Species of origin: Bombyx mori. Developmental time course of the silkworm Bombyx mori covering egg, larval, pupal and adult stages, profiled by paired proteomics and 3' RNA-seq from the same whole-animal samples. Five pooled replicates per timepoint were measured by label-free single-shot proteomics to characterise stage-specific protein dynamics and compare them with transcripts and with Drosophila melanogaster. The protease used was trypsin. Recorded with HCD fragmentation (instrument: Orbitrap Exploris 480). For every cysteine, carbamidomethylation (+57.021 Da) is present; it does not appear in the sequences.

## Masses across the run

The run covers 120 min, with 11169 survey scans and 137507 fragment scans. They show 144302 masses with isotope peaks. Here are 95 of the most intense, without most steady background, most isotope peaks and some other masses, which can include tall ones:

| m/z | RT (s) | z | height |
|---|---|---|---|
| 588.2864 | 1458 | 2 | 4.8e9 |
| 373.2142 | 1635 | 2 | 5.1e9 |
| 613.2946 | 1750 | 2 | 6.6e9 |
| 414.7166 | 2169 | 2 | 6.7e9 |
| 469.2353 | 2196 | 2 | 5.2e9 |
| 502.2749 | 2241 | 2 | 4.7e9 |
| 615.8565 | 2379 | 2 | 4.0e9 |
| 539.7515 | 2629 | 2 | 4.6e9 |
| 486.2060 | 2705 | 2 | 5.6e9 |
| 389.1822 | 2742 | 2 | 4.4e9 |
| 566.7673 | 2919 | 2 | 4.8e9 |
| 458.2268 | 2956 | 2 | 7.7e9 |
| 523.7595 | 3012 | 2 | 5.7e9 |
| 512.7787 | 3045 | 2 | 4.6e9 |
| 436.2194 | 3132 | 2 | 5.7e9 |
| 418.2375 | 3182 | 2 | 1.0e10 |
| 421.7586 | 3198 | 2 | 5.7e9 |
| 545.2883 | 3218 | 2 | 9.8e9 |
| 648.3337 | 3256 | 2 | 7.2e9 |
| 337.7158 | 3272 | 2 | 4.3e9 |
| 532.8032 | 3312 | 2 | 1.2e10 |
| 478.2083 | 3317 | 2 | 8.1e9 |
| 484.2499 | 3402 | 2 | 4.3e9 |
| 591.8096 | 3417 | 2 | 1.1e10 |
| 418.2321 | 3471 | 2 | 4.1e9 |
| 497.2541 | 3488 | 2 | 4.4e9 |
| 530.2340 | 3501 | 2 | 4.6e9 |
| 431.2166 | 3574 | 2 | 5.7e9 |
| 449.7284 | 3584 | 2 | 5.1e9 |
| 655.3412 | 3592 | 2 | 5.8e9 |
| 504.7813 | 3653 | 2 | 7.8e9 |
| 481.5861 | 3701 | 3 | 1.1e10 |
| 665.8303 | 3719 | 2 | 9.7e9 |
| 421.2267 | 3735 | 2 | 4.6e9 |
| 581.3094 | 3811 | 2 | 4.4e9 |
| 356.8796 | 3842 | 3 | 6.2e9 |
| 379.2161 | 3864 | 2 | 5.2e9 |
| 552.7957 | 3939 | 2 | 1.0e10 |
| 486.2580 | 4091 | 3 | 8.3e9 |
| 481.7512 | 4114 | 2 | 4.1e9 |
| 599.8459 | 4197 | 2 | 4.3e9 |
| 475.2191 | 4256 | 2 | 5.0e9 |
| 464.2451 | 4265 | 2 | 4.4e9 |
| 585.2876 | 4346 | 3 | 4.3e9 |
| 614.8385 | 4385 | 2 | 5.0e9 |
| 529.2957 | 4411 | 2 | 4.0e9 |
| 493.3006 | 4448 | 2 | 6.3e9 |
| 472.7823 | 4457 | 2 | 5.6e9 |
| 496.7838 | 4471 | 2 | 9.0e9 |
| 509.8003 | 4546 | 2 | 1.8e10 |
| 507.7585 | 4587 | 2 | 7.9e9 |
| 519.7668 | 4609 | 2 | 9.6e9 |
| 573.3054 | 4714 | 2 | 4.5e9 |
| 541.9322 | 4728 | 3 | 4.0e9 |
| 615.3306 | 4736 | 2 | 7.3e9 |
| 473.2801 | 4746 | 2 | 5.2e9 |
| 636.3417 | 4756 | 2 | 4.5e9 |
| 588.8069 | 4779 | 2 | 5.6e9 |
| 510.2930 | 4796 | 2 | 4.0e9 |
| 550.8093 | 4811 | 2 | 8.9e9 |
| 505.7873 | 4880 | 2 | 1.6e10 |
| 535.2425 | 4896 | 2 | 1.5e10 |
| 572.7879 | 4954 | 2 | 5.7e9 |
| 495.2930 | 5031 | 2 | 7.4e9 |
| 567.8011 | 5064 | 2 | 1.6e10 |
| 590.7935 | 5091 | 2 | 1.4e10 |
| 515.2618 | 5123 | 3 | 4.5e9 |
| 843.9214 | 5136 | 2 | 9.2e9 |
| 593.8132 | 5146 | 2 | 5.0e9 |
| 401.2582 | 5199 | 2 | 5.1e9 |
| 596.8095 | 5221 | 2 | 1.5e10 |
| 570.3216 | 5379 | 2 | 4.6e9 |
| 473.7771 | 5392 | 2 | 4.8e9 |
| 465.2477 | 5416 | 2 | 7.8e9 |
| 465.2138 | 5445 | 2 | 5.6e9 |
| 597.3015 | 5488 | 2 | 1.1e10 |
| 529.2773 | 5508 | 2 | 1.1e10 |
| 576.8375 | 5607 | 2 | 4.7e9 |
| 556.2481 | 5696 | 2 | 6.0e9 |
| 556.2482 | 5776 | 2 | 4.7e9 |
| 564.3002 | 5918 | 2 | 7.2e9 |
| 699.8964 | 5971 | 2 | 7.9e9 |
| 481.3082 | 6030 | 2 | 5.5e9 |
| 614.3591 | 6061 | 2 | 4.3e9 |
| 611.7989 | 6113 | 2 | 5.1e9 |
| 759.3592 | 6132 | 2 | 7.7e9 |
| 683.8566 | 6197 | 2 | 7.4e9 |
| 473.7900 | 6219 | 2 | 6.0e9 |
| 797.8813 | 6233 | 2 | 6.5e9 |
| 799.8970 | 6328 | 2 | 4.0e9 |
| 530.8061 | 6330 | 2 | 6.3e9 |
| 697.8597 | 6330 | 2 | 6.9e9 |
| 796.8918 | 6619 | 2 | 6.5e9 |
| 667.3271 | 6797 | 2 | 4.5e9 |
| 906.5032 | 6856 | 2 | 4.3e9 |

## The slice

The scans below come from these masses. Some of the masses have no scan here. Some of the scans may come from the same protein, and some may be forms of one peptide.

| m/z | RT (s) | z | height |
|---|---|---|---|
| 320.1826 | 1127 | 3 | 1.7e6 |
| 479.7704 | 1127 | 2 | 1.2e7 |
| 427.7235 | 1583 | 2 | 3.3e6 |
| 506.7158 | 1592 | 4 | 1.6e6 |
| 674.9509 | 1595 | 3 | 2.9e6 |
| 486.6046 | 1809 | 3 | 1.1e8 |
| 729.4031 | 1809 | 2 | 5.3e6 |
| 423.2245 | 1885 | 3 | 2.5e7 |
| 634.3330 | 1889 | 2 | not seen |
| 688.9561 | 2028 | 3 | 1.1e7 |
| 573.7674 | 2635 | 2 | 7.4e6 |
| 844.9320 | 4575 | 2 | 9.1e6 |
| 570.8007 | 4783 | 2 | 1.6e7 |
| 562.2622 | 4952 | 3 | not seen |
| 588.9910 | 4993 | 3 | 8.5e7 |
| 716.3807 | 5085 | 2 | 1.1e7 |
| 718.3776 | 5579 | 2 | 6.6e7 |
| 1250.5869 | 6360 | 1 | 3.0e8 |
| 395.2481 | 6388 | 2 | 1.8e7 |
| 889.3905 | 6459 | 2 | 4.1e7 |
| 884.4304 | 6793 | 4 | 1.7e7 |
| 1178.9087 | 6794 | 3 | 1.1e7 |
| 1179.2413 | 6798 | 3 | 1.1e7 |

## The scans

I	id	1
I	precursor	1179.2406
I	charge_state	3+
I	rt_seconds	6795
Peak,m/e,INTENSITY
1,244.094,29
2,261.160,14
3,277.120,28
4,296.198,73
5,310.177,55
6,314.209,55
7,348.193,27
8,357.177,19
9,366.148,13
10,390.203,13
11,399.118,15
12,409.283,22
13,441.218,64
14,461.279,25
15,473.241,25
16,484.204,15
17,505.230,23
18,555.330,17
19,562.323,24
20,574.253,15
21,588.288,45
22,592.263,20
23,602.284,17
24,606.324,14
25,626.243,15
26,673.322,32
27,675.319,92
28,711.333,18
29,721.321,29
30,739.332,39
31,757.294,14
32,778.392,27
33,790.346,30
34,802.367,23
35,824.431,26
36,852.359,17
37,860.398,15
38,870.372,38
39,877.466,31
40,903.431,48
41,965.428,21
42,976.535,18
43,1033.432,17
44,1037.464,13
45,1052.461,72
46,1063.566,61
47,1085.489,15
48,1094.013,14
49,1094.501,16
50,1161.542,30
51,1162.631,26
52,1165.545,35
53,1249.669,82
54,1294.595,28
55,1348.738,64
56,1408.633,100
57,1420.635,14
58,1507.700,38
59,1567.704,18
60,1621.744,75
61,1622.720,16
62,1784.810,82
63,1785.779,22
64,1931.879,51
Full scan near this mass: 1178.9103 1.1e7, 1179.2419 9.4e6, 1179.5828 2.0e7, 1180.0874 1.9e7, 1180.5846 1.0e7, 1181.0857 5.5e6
What each peak is:
562.323  y5
778.392  y7
877.466  y8
976.535  y9
1063.566  y10
1162.631  y11
1249.669  y12
1348.738  y13
244.094  b2
357.177  b3
1420.635  b11
1567.704  b12
1037.464  b17++
1094.013  b18++
1085.489  b18-NH3++
Assignment: QDIEEEDLREYFSTFGNIVSVSVVTDKETGK via the M+1 peak - 75%; else QDIEEEDLREYFSTFGN[Deamidated]IVSVSVVTDKETGK - 15%
The extra dalton could be deamidation or an isotope peak.
Protein: Heterogeneous nuclear ribonucleoprotein A1 (100101226, Q1HPT3)

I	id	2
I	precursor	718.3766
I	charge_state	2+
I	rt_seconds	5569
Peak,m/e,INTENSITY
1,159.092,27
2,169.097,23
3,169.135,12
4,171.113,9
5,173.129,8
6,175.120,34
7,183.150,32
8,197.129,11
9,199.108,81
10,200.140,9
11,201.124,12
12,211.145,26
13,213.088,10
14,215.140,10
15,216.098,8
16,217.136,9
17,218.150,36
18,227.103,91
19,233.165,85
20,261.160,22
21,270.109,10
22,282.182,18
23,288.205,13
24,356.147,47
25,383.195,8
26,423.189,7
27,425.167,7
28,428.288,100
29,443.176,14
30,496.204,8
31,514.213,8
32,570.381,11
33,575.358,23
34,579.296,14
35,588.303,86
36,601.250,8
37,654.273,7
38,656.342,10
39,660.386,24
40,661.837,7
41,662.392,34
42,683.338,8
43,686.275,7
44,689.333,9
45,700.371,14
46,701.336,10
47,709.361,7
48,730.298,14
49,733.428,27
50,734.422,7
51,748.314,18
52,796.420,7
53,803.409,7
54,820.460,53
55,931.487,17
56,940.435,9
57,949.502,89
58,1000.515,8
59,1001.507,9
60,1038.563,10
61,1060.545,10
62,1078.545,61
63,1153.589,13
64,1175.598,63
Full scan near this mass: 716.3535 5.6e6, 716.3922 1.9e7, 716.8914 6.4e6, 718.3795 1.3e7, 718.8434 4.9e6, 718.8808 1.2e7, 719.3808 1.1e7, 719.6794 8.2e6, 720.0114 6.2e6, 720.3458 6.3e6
What each peak is:
218.150  y2
428.288  y4
575.358  y5
662.392  y6
733.428  y7
820.460  y8
949.502  y9
1078.545  y10
1175.598  y11
588.303  y11++
661.837  y12++
261.160  b2
200.140  y2-H2O
201.124  y2-NH3
931.487  y9-H2O
579.296  y11-H2O++
233.165  a2
183.150  int PL-CO
199.108  int PE-CO
211.145  int PL
227.103  int PE
282.182  int PLA
356.147  int PEE
443.176  int PEES
514.213  int PEESA
601.250  int PEESAS
Assignment: LFPEESASFPLAK - 99%
Protein: Peroxisomal membrane protein PMP22 (733112, Q1HPY9)

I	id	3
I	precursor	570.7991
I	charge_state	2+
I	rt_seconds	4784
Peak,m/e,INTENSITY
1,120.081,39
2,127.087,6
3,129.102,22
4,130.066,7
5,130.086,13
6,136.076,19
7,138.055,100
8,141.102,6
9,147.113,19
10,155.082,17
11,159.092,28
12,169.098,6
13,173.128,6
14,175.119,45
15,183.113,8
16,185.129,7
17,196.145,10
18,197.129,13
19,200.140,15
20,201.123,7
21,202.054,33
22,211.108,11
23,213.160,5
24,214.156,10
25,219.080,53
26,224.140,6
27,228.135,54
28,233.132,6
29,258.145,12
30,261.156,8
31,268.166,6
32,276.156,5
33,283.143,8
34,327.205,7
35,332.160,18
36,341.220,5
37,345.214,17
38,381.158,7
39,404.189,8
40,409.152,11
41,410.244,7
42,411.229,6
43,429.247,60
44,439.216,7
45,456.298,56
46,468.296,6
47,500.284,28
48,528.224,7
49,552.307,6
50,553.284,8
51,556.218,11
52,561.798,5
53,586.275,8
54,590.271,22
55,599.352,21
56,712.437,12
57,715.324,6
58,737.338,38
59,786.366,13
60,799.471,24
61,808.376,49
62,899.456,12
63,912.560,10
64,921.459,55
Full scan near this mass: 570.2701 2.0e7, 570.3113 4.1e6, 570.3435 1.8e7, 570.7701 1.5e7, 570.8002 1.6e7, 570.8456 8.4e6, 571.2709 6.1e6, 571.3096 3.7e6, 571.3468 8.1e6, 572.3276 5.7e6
What each peak is:
147.113  y1
276.156  y2
439.216  y3
715.324  y5
786.366  y6
899.456  y7
129.102  y1-H2O
130.086  y1-NH3
258.145  y2-H2O
224.140  b2-H2O
214.156  a2
561.798  precursor-H2O++
120.081  F immonium
136.076  Y immonium
Assignment: QLLAEFYEK - 90%
Protein: Bis(5'-nucleosyl)-tetraphosphatase [asymmetrical] (101741900, A0A8R2GAF3)
Further peaks fit a co-eluting peptide: INLSLVAPAGGK, 2+, precursor 570.35. Ions: b2 228.135, y3 261.156, b3 341.220, y5 429.247, y6 500.284, y7 599.352, y8 712.437, y9 799.471

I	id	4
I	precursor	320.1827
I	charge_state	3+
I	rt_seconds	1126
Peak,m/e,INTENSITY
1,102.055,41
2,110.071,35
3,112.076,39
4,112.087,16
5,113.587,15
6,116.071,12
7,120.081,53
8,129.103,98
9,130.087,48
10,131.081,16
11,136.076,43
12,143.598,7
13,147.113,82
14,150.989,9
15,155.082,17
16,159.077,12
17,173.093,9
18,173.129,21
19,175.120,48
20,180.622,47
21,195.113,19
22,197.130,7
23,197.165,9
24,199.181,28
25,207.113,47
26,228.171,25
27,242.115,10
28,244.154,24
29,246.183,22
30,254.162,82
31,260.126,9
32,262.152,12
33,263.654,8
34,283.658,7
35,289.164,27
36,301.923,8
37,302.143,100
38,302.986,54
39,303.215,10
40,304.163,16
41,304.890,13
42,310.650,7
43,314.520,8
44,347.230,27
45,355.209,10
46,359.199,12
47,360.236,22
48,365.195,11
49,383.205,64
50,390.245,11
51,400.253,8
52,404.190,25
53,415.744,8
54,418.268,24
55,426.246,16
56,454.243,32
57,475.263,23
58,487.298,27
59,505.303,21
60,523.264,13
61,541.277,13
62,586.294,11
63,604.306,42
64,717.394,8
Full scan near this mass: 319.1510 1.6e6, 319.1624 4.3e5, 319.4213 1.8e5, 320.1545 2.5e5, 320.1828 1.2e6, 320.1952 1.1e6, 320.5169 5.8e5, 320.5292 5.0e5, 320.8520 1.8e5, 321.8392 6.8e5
What each peak is:
147.113  y1
246.183  y2
347.230  y3
418.268  y4
505.303  y5
254.162  b2
383.205  b3
454.243  b4
541.277  b5
129.103  y1-H2O
130.087  y1-NH3
228.171  y2-H2O
400.253  y4-H2O
365.195  b3-H2O
523.264  b5-H2O
355.209  a3
426.246  a4
242.115  int SAT-H2O
260.126  int SAT
102.055  E immonium
112.087  R-NH3 immonium
Assignment: RPEASATVK - 99%
Protein: Heterogeneous nuclear ribonucleoprotein A1 (100101226, Q1HPT3)

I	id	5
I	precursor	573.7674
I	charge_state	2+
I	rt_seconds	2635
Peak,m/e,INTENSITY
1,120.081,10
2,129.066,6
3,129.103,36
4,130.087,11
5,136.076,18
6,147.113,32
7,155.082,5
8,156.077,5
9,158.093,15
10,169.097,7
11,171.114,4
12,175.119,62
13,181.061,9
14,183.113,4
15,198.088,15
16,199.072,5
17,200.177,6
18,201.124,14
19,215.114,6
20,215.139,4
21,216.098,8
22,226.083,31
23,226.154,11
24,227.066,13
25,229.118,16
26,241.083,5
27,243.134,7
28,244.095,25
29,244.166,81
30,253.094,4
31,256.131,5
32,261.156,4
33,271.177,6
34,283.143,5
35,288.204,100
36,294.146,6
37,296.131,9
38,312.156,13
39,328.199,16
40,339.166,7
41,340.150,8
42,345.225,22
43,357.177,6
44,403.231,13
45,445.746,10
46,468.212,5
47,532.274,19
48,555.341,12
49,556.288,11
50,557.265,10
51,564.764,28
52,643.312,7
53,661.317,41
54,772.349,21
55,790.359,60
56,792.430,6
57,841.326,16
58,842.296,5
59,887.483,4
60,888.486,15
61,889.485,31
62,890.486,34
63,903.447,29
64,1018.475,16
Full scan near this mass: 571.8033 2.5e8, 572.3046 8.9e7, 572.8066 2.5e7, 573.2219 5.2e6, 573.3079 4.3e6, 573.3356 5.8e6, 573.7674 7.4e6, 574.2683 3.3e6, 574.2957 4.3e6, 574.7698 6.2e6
What each peak is:
175.119  y1
288.204  y2
403.231  y3
532.274  y4
661.317  y5
790.359  y6
903.447  y7
1018.475  y8
244.095  b2
357.177  b3
158.093  y1-NH3
271.177  y2-NH3
643.312  y5-H2O
772.349  y6-H2O
226.083  b2-H2O
227.066  b2-NH3
339.166  b3-H2O
340.150  b3-NH3
468.212  b4-H2O
841.326  b7-H2O
216.098  a2
564.764  precursor-H2O++
201.124  int DI-CO
215.139  int IE-CO
229.118  int DI
243.134  int IE
Assignment: QDIEEEDLR - 99%
Protein: Heterogeneous nuclear ribonucleoprotein A1 (100101226, Q1HPT3)

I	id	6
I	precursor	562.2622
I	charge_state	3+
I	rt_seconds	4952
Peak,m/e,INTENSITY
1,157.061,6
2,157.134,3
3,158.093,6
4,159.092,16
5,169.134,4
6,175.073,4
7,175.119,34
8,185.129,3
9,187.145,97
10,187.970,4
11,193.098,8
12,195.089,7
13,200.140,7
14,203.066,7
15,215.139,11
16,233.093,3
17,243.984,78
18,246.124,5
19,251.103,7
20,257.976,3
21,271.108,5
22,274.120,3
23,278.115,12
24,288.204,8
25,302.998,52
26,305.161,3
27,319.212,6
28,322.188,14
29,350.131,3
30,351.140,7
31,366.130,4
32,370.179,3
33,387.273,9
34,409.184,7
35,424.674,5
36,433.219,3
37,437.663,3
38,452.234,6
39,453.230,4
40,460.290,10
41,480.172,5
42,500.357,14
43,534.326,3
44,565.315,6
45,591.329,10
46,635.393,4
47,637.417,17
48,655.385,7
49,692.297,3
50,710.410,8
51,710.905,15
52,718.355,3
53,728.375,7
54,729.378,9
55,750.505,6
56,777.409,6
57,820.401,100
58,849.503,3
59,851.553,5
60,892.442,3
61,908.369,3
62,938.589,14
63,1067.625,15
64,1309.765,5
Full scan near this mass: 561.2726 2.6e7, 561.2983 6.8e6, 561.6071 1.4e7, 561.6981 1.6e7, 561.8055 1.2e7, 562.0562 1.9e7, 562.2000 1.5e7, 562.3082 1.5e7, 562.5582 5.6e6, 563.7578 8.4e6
What each peak is:
175.119  y1
288.204  y2
460.290  y4
591.329  y5
777.409  y6
892.442  y7
195.089  b2
409.184  b4
692.297  b7
908.369  b9
158.093  y1-NH3
159.092  W immonium
Assignment: GHVDPGETDWMTALR - 99%
Protein: Bis(5'-nucleosyl)-tetraphosphatase [asymmetrical] (101741900, A0A8R2GAF3)

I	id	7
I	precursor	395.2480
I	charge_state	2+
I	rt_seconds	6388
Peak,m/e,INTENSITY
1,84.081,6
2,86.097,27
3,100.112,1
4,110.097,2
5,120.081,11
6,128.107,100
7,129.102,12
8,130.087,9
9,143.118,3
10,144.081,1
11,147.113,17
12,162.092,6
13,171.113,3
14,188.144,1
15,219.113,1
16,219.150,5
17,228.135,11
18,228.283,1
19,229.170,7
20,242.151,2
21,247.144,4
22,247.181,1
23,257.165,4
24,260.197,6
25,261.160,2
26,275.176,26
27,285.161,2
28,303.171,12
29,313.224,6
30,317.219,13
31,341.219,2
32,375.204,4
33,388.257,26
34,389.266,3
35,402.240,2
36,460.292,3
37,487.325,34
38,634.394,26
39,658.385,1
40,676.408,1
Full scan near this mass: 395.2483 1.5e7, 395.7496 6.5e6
What each peak is:
147.113  y1
260.197  y2
317.219  y3
388.257  y4
487.325  y5
634.394  y6
303.171  b2
402.240  b3
129.102  y1-H2O
130.087  y1-NH3
285.161  b2-H2O
128.107  a1
275.176  a2
143.118  int VA-CO
171.113  int VA
219.150  int FV-CO
228.135  int VAG
242.151  int AGL
247.144  int FV
341.219  int VAGL
375.204  int FVAG
84.081  K-NH3 immonium
86.097  L/I immonium
120.081  F immonium
Assignment: [Acetyl]-LFVAGLK - 85%; else another sequence or form - 15%
Protein: Heterogeneous nuclear ribonucleoprotein A1 (100101226, Q1HPT3)

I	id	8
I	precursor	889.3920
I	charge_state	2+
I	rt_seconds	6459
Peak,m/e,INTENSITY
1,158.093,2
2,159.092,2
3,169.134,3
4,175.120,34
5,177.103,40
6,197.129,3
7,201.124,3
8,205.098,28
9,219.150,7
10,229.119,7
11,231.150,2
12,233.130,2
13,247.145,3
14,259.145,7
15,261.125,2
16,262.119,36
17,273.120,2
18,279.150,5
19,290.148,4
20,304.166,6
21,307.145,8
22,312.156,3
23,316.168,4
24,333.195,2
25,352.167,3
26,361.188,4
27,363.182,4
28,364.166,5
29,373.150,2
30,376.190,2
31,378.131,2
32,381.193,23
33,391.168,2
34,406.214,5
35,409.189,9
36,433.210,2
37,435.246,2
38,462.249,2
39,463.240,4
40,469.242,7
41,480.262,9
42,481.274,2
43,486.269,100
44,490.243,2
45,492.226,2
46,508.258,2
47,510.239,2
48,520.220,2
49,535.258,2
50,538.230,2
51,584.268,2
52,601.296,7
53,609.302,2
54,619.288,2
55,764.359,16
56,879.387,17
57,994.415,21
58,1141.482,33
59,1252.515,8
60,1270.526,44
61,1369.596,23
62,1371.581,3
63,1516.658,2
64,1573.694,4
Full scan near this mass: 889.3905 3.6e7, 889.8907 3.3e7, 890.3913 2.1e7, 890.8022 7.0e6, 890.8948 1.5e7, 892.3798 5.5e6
What each peak is:
175.120  y1
290.148  y2
486.269  y4
601.296  y5
764.359  y6
879.387  y7
994.415  y8
1141.482  y9
1270.526  y10
1369.596  y11
1516.658  y12
1573.694  y13
205.098  b2
262.119  b3
409.189  b4
508.258  b5
158.093  y1-NH3
273.120  y2-NH3
469.242  y4-NH3
584.268  y5-NH3
1252.515  y10-H2O
490.243  b5-H2O
619.288  b6-H2O
177.103  a2
381.193  a4
480.262  a5
169.134  int PV-CO
197.129  int PV
201.124  int VE-CO
219.150  int FV-CO
229.119  int VE
247.145  int FV
304.166  int GFV
312.156  int DPV
352.167  int FGF
376.190  int FVE
378.131  int FDD
433.210  int GFVE
Assignment: GFGFVEFDDYDPVDR - 99%
Protein: Heterogeneous nuclear ribonucleoprotein A1 (100101226, Q1HPT3)

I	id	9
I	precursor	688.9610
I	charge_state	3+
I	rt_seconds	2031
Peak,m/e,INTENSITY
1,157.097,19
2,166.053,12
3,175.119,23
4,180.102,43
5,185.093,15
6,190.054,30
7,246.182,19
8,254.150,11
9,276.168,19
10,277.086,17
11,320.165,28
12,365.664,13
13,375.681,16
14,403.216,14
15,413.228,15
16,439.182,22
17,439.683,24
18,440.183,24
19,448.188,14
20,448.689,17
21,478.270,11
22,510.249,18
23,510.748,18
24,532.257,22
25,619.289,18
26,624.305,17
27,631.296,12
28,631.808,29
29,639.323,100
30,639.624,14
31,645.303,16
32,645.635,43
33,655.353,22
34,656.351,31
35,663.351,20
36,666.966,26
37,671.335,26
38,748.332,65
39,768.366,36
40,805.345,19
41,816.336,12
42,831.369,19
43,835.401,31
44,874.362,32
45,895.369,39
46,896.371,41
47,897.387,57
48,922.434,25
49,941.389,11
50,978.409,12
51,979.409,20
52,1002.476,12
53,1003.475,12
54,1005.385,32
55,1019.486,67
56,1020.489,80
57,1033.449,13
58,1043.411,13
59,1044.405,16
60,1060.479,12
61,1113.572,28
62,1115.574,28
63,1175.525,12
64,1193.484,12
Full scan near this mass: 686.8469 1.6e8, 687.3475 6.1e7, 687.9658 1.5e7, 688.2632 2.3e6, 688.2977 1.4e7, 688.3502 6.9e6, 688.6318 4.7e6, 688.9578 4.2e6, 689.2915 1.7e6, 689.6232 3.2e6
What each peak is:
175.119  y1
276.168  y2
413.228  y3
639.323  y5
320.165  y5++
768.366  y6
1060.479  y8
874.362  y15++
190.054  b1
1005.385  b9
375.681  y6-H2O++
254.150  b2-CH4SO
941.389  b9-CH4SO
Assignment: [Acetyl]-M[Oxidation]KPSESGDDYEEPEHTR - 90%
Protein: Heterogeneous nuclear ribonucleoprotein A1 (100101226, Q1HPT3)

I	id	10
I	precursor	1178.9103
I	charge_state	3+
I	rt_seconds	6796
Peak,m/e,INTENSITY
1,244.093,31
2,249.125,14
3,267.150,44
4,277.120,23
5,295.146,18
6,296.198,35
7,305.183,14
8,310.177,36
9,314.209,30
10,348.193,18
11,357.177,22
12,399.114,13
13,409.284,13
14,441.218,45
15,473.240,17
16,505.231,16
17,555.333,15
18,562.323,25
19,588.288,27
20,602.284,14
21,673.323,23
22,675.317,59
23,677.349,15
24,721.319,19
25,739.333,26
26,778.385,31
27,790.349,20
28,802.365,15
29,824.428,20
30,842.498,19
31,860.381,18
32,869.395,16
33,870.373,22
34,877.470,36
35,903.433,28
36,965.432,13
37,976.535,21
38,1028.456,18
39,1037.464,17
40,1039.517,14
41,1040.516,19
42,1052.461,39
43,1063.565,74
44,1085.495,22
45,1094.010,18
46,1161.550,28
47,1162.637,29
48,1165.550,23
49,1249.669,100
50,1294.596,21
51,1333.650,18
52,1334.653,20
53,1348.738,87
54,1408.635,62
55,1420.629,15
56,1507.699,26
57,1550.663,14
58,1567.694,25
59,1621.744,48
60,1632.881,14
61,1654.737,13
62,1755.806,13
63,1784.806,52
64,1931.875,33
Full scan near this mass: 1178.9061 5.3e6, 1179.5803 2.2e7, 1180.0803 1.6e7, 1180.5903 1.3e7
What each peak is:
305.183  y3
562.323  y5
677.349  y6
877.470  y8
976.535  y9
1063.565  y10
1162.637  y11
1249.669  y12
1348.738  y13
1632.881  y16
244.093  b2
357.177  b3
1420.629  b11
1567.694  b12
1654.737  b13
1037.464  b17++
1094.010  b18++
1550.663  b12-NH3
869.395  b14-H2O++
1028.456  b17-H2O++
1085.495  b18-NH3++
Assignment: QDIEEEDLREYFSTFGNIVSVSVVTDKETGK - 99%
Protein: Heterogeneous nuclear ribonucleoprotein A1 (100101226, Q1HPT3)
Further peaks fit a co-eluting peptide: ILSLFYNVNEISYEAEYYK, 2+, precursor 1179.58. Ions: y2 310.177, b3 314.209, y3 473.240, y4 602.284, y5 673.323, y6 802.365, y7 965.432, y8 1052.461, y9 1165.550, y10 1294.596, y11 1408.635, y12 1507.699, y13 1621.744, y14 1784.806, y15 1931.875

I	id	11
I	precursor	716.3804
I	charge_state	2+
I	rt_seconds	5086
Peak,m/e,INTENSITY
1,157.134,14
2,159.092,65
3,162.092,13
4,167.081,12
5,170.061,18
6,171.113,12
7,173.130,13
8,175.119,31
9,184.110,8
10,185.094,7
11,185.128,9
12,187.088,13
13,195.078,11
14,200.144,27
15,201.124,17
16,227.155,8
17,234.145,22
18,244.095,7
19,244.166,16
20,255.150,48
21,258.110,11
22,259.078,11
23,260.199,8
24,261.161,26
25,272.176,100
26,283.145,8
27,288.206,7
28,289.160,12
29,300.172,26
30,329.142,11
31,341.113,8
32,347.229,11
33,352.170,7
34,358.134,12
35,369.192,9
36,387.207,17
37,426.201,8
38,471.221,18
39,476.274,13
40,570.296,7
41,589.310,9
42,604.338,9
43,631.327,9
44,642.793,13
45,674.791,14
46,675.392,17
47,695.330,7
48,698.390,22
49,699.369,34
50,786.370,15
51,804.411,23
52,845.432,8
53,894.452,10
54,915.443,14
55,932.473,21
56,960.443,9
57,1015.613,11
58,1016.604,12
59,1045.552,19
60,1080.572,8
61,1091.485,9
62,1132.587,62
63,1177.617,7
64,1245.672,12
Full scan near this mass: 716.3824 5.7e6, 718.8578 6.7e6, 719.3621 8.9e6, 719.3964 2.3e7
What each peak is:
234.145  y2
347.229  y3
476.274  y4
604.338  y5
804.411  y7
932.473  y8
1045.552  y9
1132.587  y10
1245.672  y11
300.172  b2
387.207  b3
915.443  y8-NH3
369.192  b3-H2O
272.176  a2
159.092  W immonium
Assignment: WLSLQEAQEISK - 99%
Protein: Bis(5'-nucleosyl)-tetraphosphatase [asymmetrical] (101741900, A0A8R2GAF3)

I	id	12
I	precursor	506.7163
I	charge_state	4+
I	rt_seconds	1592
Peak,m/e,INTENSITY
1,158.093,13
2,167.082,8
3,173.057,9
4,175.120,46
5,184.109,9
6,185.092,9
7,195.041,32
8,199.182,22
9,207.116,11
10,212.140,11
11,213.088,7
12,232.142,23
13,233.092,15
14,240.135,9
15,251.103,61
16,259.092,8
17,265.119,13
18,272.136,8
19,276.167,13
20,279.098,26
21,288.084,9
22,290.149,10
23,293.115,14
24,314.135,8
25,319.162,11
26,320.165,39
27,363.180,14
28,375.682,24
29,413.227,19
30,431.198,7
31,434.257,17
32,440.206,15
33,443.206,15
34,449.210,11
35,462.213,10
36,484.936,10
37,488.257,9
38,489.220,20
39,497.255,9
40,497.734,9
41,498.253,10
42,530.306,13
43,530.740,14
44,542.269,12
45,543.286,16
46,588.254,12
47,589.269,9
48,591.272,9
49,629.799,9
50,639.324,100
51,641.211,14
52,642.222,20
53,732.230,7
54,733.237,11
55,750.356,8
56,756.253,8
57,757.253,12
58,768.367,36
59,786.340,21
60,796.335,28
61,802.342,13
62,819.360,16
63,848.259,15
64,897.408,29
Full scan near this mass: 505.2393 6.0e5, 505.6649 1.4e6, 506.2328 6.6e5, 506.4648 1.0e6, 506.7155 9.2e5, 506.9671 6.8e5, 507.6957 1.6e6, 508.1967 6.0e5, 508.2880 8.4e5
What each peak is:
175.120  y1
276.167  y2
413.227  y3
207.116  y3++
542.269  y4
639.324  y5
320.165  y5++
768.367  y6
897.408  y7
449.210  y7++
530.740  y8++
588.254  y9++
589.269  b5
158.093  y1-NH3
750.356  y6-H2O
375.682  y6-H2O++
440.206  y7-H2O++
212.140  b2-CH4SO
288.084  int GDD
314.135  int PSE
Assignment: M[Oxidation]KPSESGDDYEEPEHTR via the M+1 peak - 90%; else MKP[Oxidation]SESGDDYEEPEHTR via the M+1 peak - 5%
Positional isomers that this scan does not fully resolve.
Protein: Heterogeneous nuclear ribonucleoprotein A1 (100101226, Q1HPT3)

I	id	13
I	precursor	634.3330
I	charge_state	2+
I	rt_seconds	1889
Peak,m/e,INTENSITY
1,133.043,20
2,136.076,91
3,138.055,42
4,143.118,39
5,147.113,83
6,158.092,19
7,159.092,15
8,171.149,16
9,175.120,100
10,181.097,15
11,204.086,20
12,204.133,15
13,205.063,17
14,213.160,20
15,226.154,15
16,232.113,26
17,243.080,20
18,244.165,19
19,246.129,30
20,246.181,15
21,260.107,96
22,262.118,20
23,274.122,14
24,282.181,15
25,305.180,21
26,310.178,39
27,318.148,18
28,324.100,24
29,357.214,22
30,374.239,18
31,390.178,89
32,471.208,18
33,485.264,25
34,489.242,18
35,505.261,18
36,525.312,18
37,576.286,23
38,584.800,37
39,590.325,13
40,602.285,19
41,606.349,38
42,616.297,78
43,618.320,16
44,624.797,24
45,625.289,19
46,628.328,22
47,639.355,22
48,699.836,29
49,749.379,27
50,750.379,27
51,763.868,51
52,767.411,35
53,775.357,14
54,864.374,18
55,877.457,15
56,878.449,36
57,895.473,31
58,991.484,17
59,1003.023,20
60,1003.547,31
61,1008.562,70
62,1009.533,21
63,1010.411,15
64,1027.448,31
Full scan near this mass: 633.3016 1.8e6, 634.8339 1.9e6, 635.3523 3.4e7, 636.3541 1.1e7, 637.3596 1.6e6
What each peak is:
147.113  y1
525.312  y4
639.355  y5
767.411  y6
895.473  y7
1008.562  y8
584.800  y9++
260.107  b2
750.379  y6-NH3
878.449  y7-NH3
576.286  y9-NH3++
232.113  a2
133.043  C(cam) immonium
Assignment: VCLQQNHQIK - 99%
Protein: Heterogeneous nuclear ribonucleoprotein A1 (100101226, Q1HPT3)

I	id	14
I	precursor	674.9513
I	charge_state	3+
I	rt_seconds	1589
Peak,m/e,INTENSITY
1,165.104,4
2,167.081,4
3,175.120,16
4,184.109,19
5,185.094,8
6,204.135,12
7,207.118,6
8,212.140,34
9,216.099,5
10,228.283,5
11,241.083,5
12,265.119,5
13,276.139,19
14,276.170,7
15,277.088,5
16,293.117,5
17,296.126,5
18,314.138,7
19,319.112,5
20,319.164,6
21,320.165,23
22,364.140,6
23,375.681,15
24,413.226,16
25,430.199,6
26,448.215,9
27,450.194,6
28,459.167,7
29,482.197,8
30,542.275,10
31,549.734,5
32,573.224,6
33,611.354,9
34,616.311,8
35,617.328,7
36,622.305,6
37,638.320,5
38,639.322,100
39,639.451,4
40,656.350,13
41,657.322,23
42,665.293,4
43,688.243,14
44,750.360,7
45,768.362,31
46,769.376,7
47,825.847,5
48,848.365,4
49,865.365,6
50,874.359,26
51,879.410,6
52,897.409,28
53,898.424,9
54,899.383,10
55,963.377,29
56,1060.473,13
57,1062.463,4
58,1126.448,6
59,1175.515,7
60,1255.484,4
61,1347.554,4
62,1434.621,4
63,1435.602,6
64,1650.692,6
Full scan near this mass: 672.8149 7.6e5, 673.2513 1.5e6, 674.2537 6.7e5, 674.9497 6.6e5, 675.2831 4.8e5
Against scan 9, the neutral mass is about 42.03 Da lighter. Shared peaks include that scan's y1, y2, y3, y5, y5++, y6, y8 and y15++. Shifted by that mass: scan 9's b9 to 963.377.
What each peak is:
175.120  y1
276.170  y2
413.226  y3
207.118  y3++
542.275  y4
639.322  y5
320.165  y5++
768.362  y6
897.409  y7
1060.473  y8
1175.515  y9
1347.554  y11
874.359  y15++
276.139  b2
963.377  b9
482.197  b9++
1126.448  b10
1255.484  b11
622.305  y5-NH3
750.360  y6-H2O
375.681  y6-H2O++
879.410  y7-H2O
865.365  y15-H2O++
212.140  b2-CH4SO
899.383  b9-CH4SO
167.081  int PS-H2O
185.094  int PS
265.119  int YE-CO
293.117  int YE
296.126  int PSE-H2O
314.138  int PSE
Assignment: M[Oxidation]KPSESGDDYEEPEHTR - 99%
Protein: Heterogeneous nuclear ribonucleoprotein A1 (100101226, Q1HPT3)

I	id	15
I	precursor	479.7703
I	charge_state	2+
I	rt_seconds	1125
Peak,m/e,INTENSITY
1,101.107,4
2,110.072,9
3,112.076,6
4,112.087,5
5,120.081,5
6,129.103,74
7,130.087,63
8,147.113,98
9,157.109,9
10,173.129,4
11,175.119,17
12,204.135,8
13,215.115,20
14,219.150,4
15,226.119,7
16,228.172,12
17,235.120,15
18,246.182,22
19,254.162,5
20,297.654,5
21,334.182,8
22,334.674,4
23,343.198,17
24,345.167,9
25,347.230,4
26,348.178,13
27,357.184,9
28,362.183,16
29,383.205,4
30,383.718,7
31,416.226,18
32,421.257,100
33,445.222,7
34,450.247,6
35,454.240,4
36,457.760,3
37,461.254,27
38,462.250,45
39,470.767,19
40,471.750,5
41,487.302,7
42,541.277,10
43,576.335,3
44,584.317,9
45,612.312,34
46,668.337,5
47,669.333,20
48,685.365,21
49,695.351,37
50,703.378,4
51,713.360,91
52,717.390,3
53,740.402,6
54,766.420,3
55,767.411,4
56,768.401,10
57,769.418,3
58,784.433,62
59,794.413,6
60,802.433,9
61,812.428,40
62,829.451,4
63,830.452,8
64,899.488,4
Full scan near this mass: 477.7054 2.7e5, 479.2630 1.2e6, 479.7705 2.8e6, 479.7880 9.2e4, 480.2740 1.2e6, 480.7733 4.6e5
The same neutral mass as scan 4, at another charge and at about the same time. Shared peaks include that scan's b2, b3, b4, b5, y1, y2 and y3.
What each peak is:
147.113  y1
246.182  y2
347.230  y3
576.335  y6
802.433  y8
254.162  b2
383.205  b3
454.240  b4
541.277  b5
612.312  b6
713.360  b7
357.184  b7++
812.428  b8
129.103  y1-H2O
130.087  y1-NH3
228.172  y2-H2O
297.654  b6-H2O++
695.351  b7-H2O
348.178  b7-H2O++
794.413  b8-H2O
584.317  a6
685.365  a7
784.433  a8
470.767  precursor-H2O++
101.107  K immonium
112.087  R-NH3 immonium
Assignment: RPEASATVK - 99%
Protein: Heterogeneous nuclear ribonucleoprotein A1 (100101226, Q1HPT3)

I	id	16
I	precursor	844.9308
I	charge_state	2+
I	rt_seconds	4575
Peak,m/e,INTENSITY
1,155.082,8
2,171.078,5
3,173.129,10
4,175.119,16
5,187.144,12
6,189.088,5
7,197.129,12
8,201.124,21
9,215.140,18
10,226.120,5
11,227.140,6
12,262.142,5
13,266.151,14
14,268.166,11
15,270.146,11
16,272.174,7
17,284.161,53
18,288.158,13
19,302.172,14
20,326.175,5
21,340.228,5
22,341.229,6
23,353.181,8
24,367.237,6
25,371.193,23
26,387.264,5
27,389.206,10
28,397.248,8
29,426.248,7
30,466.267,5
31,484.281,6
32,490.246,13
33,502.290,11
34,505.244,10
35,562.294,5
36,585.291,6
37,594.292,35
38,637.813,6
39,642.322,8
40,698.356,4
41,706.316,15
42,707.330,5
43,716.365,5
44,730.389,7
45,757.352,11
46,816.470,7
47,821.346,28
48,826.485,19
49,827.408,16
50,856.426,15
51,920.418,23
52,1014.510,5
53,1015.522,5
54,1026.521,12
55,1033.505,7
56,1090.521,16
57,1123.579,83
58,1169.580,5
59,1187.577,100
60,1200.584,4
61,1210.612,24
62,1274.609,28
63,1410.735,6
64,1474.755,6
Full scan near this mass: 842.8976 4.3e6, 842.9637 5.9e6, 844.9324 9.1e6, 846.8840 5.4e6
What each peak is:
175.119  y1
272.174  y2
490.246  y4
706.316  y6
821.346  y7
920.418  y8
1033.505  y9
1090.521  y10
1187.577  y11
594.292  y11++
1274.609  y12
637.813  y12++
215.140  b2
302.172  b3
502.290  b5
426.248  y4-CH4SO
642.322  y6-CH4SO
757.352  y7-CH4SO
1026.521  y10-CH4SO
1123.579  y11-CH4SO
1169.580  y11-H2O
562.294  y11-CH4SO++
585.291  y11-H2O++
1210.612  y12-CH4SO
1410.735  y14-CH4SO
197.129  b2-H2O
284.161  b3-H2O
397.248  b4-H2O
484.281  b5-H2O
187.144  a2
155.082  int PG
171.078  int TS-H2O
173.129  int SL-CO
189.088  int TS
201.124  int SL
268.166  int PGL
270.146  int SLS-H2O
288.158  int SLS
367.237  int PGLV
389.206  int TSLS
Assignment: ITSLSPGLVDTDM[Oxidation]APR - 99%
Protein: Farnesol dehydrogenase-like (A0A8R2R566)

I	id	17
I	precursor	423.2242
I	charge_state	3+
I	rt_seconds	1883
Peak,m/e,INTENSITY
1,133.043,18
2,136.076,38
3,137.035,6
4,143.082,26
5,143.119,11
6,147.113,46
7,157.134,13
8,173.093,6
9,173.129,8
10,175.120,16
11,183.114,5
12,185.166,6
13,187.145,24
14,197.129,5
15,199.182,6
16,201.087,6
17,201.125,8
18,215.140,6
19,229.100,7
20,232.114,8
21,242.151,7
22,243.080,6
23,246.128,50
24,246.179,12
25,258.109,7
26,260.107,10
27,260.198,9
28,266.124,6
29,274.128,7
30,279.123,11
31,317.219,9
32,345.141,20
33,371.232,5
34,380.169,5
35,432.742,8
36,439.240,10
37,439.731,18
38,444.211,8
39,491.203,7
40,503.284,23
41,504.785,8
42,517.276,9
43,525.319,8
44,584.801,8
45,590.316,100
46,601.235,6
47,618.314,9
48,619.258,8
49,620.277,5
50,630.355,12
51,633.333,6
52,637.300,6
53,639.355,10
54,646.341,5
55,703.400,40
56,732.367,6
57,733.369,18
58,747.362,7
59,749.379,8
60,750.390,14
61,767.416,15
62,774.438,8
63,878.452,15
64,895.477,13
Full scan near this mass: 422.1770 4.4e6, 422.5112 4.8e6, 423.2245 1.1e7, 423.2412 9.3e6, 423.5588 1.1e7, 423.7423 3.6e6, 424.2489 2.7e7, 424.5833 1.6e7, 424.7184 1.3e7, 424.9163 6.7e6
Same neutral mass as scan 13, at another charge and at about the same time. Recurring here: scan 13's b2, y1, y4, y5, y6, y7 and y9++.
What each peak is:
147.113  y1
260.198  y2
525.319  y4
639.355  y5
767.416  y6
895.477  y7
504.785  y8++
584.801  y9++
260.107  b2
371.232  y3-NH3
750.390  y6-NH3
878.452  y7-NH3
439.731  y7-NH3++
232.114  a2
380.169  int QNH
133.043  C(cam) immonium
Assignment: VCLQQNHQIK - 99%
Protein: Heterogeneous nuclear ribonucleoprotein A1 (100101226, Q1HPT3)
Further peaks fit a co-eluting peptide: AAISGEAVK, 2+, precursor 423.24. Ions: b2 143.082, y2 246.179, y3 317.219, y5 503.284, y6 590.316, y7 703.400, y8 774.438

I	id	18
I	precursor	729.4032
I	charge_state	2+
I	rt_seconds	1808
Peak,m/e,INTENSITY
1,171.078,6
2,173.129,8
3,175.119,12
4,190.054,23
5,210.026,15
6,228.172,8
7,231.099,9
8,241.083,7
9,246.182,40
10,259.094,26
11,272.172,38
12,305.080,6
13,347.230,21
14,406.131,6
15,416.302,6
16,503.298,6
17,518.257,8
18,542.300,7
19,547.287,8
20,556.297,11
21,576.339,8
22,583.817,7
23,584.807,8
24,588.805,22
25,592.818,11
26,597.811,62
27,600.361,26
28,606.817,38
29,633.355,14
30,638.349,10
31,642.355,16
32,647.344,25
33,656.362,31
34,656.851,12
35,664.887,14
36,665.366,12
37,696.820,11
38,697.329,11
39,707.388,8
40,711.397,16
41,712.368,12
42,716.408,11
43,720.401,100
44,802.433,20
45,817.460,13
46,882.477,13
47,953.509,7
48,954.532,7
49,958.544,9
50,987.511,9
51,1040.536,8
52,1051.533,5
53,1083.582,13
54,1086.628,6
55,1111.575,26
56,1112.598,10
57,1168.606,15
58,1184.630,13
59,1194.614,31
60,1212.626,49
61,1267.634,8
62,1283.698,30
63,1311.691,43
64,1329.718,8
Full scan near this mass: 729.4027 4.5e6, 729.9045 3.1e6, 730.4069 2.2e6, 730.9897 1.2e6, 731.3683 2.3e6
Compared with scan 4, this peptide measures about 499.27 Da heavier. Shared peaks include scan 4's y2 and y3. Shifted by that mass: that scan's b3 to 882.477 (b7 here), b4 to 953.509 (b8 here), b5 to 1040.536 (b9 here).
What each peak is:
246.182  y2
347.230  y3
576.339  y6
802.433  y8
958.544  y9
1086.628  y10
600.361  y11++
664.887  y12++
259.094  b2
882.477  b7
953.509  b8
1040.536  b9
1111.575  b10
556.297  b10++
1212.626  b11
606.817  b11++
1311.691  b12
228.172  y2-H2O
241.083  b2-H2O
547.287  b10-H2O++
1194.614  b11-H2O
597.811  b11-H2O++
647.344  b12-H2O++
231.099  a2
1083.582  a10
1184.630  a11
1283.698  a12
720.401  precursor-H2O++
Assignment: EEIKRPEASATVK - 99%
Protein: Heterogeneous nuclear ribonucleoprotein A1 (100101226, Q1HPT3)

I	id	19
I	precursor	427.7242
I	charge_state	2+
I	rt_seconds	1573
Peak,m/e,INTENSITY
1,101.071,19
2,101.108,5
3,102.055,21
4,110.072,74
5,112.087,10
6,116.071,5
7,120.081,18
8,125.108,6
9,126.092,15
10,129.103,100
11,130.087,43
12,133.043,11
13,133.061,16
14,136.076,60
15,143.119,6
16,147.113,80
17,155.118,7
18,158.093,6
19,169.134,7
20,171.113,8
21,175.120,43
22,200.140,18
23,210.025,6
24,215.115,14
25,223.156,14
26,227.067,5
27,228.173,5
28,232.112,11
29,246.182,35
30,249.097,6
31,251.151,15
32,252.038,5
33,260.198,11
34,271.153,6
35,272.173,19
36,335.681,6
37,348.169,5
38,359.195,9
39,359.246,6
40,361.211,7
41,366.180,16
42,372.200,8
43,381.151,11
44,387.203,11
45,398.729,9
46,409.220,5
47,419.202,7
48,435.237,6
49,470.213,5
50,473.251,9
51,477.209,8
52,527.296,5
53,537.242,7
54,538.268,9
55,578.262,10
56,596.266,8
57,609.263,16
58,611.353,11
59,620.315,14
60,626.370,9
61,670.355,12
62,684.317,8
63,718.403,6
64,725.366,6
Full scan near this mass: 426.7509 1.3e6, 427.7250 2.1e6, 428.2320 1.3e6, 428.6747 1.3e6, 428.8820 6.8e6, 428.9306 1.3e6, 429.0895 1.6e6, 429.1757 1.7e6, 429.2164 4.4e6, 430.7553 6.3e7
What each peak is:
147.113  y1
246.182  y2
361.211  y3
611.353  y5
381.151  b3
609.263  b5
129.103  y1-H2O
130.087  y1-NH3
228.173  y2-H2O
227.067  b2-NH3
477.209  b4-NH3
366.180  int HLD
101.071  Q immonium
101.108  K immonium
110.072  H immonium
Assignment: DQHLDVK - 99%
Protein: Heterogeneous nuclear ribonucleoprotein A1 (100101226, Q1HPT3)

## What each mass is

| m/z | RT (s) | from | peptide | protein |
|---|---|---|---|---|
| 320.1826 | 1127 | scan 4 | RPEASATVK | Heterogeneous nuclear ribonucleoprotein A1 (Q1HPT3) |
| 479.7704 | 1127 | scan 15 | RPEASATVK | Heterogeneous nuclear ribonucleoprotein A1 (Q1HPT3) |
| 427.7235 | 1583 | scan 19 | DQHLDVK | Heterogeneous nuclear ribonucleoprotein A1 (Q1HPT3) |
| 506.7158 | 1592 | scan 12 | M[Oxidation]KPSESGDDYEEPEHTR via the M+1 peak (site uncertain) | Heterogeneous nuclear ribonucleoprotein A1 (Q1HPT3) |
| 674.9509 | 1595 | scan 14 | M[Oxidation]KPSESGDDYEEPEHTR | Heterogeneous nuclear ribonucleoprotein A1 (Q1HPT3) |
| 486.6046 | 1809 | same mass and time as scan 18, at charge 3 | EEIKRPEASATVK | Heterogeneous nuclear ribonucleoprotein A1 (Q1HPT3) |
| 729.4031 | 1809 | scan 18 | EEIKRPEASATVK | Heterogeneous nuclear ribonucleoprotein A1 (Q1HPT3) |
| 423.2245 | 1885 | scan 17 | VCLQQNHQIK | Heterogeneous nuclear ribonucleoprotein A1 (Q1HPT3) |
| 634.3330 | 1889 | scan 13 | VCLQQNHQIK | Heterogeneous nuclear ribonucleoprotein A1 (Q1HPT3) |
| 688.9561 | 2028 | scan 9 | [Acetyl]-M[Oxidation]KPSESGDDYEEPEHTR | Heterogeneous nuclear ribonucleoprotein A1 (Q1HPT3) |
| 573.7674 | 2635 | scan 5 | QDIEEEDLR | Heterogeneous nuclear ribonucleoprotein A1 (Q1HPT3) |
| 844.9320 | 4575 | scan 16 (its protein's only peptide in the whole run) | ITSLSPGLVDTDM[Oxidation]APR | Farnesol dehydrogenase-like (A0A8R2R566) (rests on one peptide) |
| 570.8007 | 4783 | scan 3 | QLLAEFYEK | Bis(5'-nucleosyl)-tetraphosphatase [asymmetrical] (A0A8R2GAF3) |
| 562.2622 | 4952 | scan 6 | GHVDPGETDWMTALR | Bis(5'-nucleosyl)-tetraphosphatase [asymmetrical] (A0A8R2GAF3) |
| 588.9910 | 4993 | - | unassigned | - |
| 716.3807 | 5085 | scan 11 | WLSLQEAQEISK | Bis(5'-nucleosyl)-tetraphosphatase [asymmetrical] (A0A8R2GAF3) |
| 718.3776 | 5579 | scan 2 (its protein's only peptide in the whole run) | LFPEESASFPLAK | Peroxisomal membrane protein PMP22 (Q1HPY9) (rests on one peptide) |
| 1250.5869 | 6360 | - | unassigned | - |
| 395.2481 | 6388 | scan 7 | [Acetyl]-LFVAGLK | Heterogeneous nuclear ribonucleoprotein A1 (Q1HPT3) |
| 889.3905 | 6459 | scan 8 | GFGFVEFDDYDPVDR | Heterogeneous nuclear ribonucleoprotein A1 (Q1HPT3) |
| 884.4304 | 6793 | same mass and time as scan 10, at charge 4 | QDIEEEDLREYFSTFGNIVSVSVVTDKETGK | Heterogeneous nuclear ribonucleoprotein A1 (Q1HPT3) |
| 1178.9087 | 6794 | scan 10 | QDIEEEDLREYFSTFGNIVSVSVVTDKETGK | Heterogeneous nuclear ribonucleoprotein A1 (Q1HPT3) |
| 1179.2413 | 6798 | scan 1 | QDIEEEDLREYFSTFGNIVSVSVVTDKETGK via the M+1 peak (uncertain) | Heterogeneous nuclear ribonucleoprotein A1 (Q1HPT3) |

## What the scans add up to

- Scans 1, 4, 5, 7, 8, 9, 10, 12, 13, 14, 15, 17, 18 and 19: 9 peptides of Heterogeneous nuclear ribonucleoprotein A1 (100101226, Q1HPT3). These scans cover residues 1-17, 96-108, 110-147 and 150-181 of its 316 residues.
- Scans 3, 6 and 11: 3 peptides of Bis(5'-nucleosyl)-tetraphosphatase [asymmetrical] (101741900, A0A8R2GAF3). These scans cover residues 38-52, 111-122 and 128-136 of its 140 residues.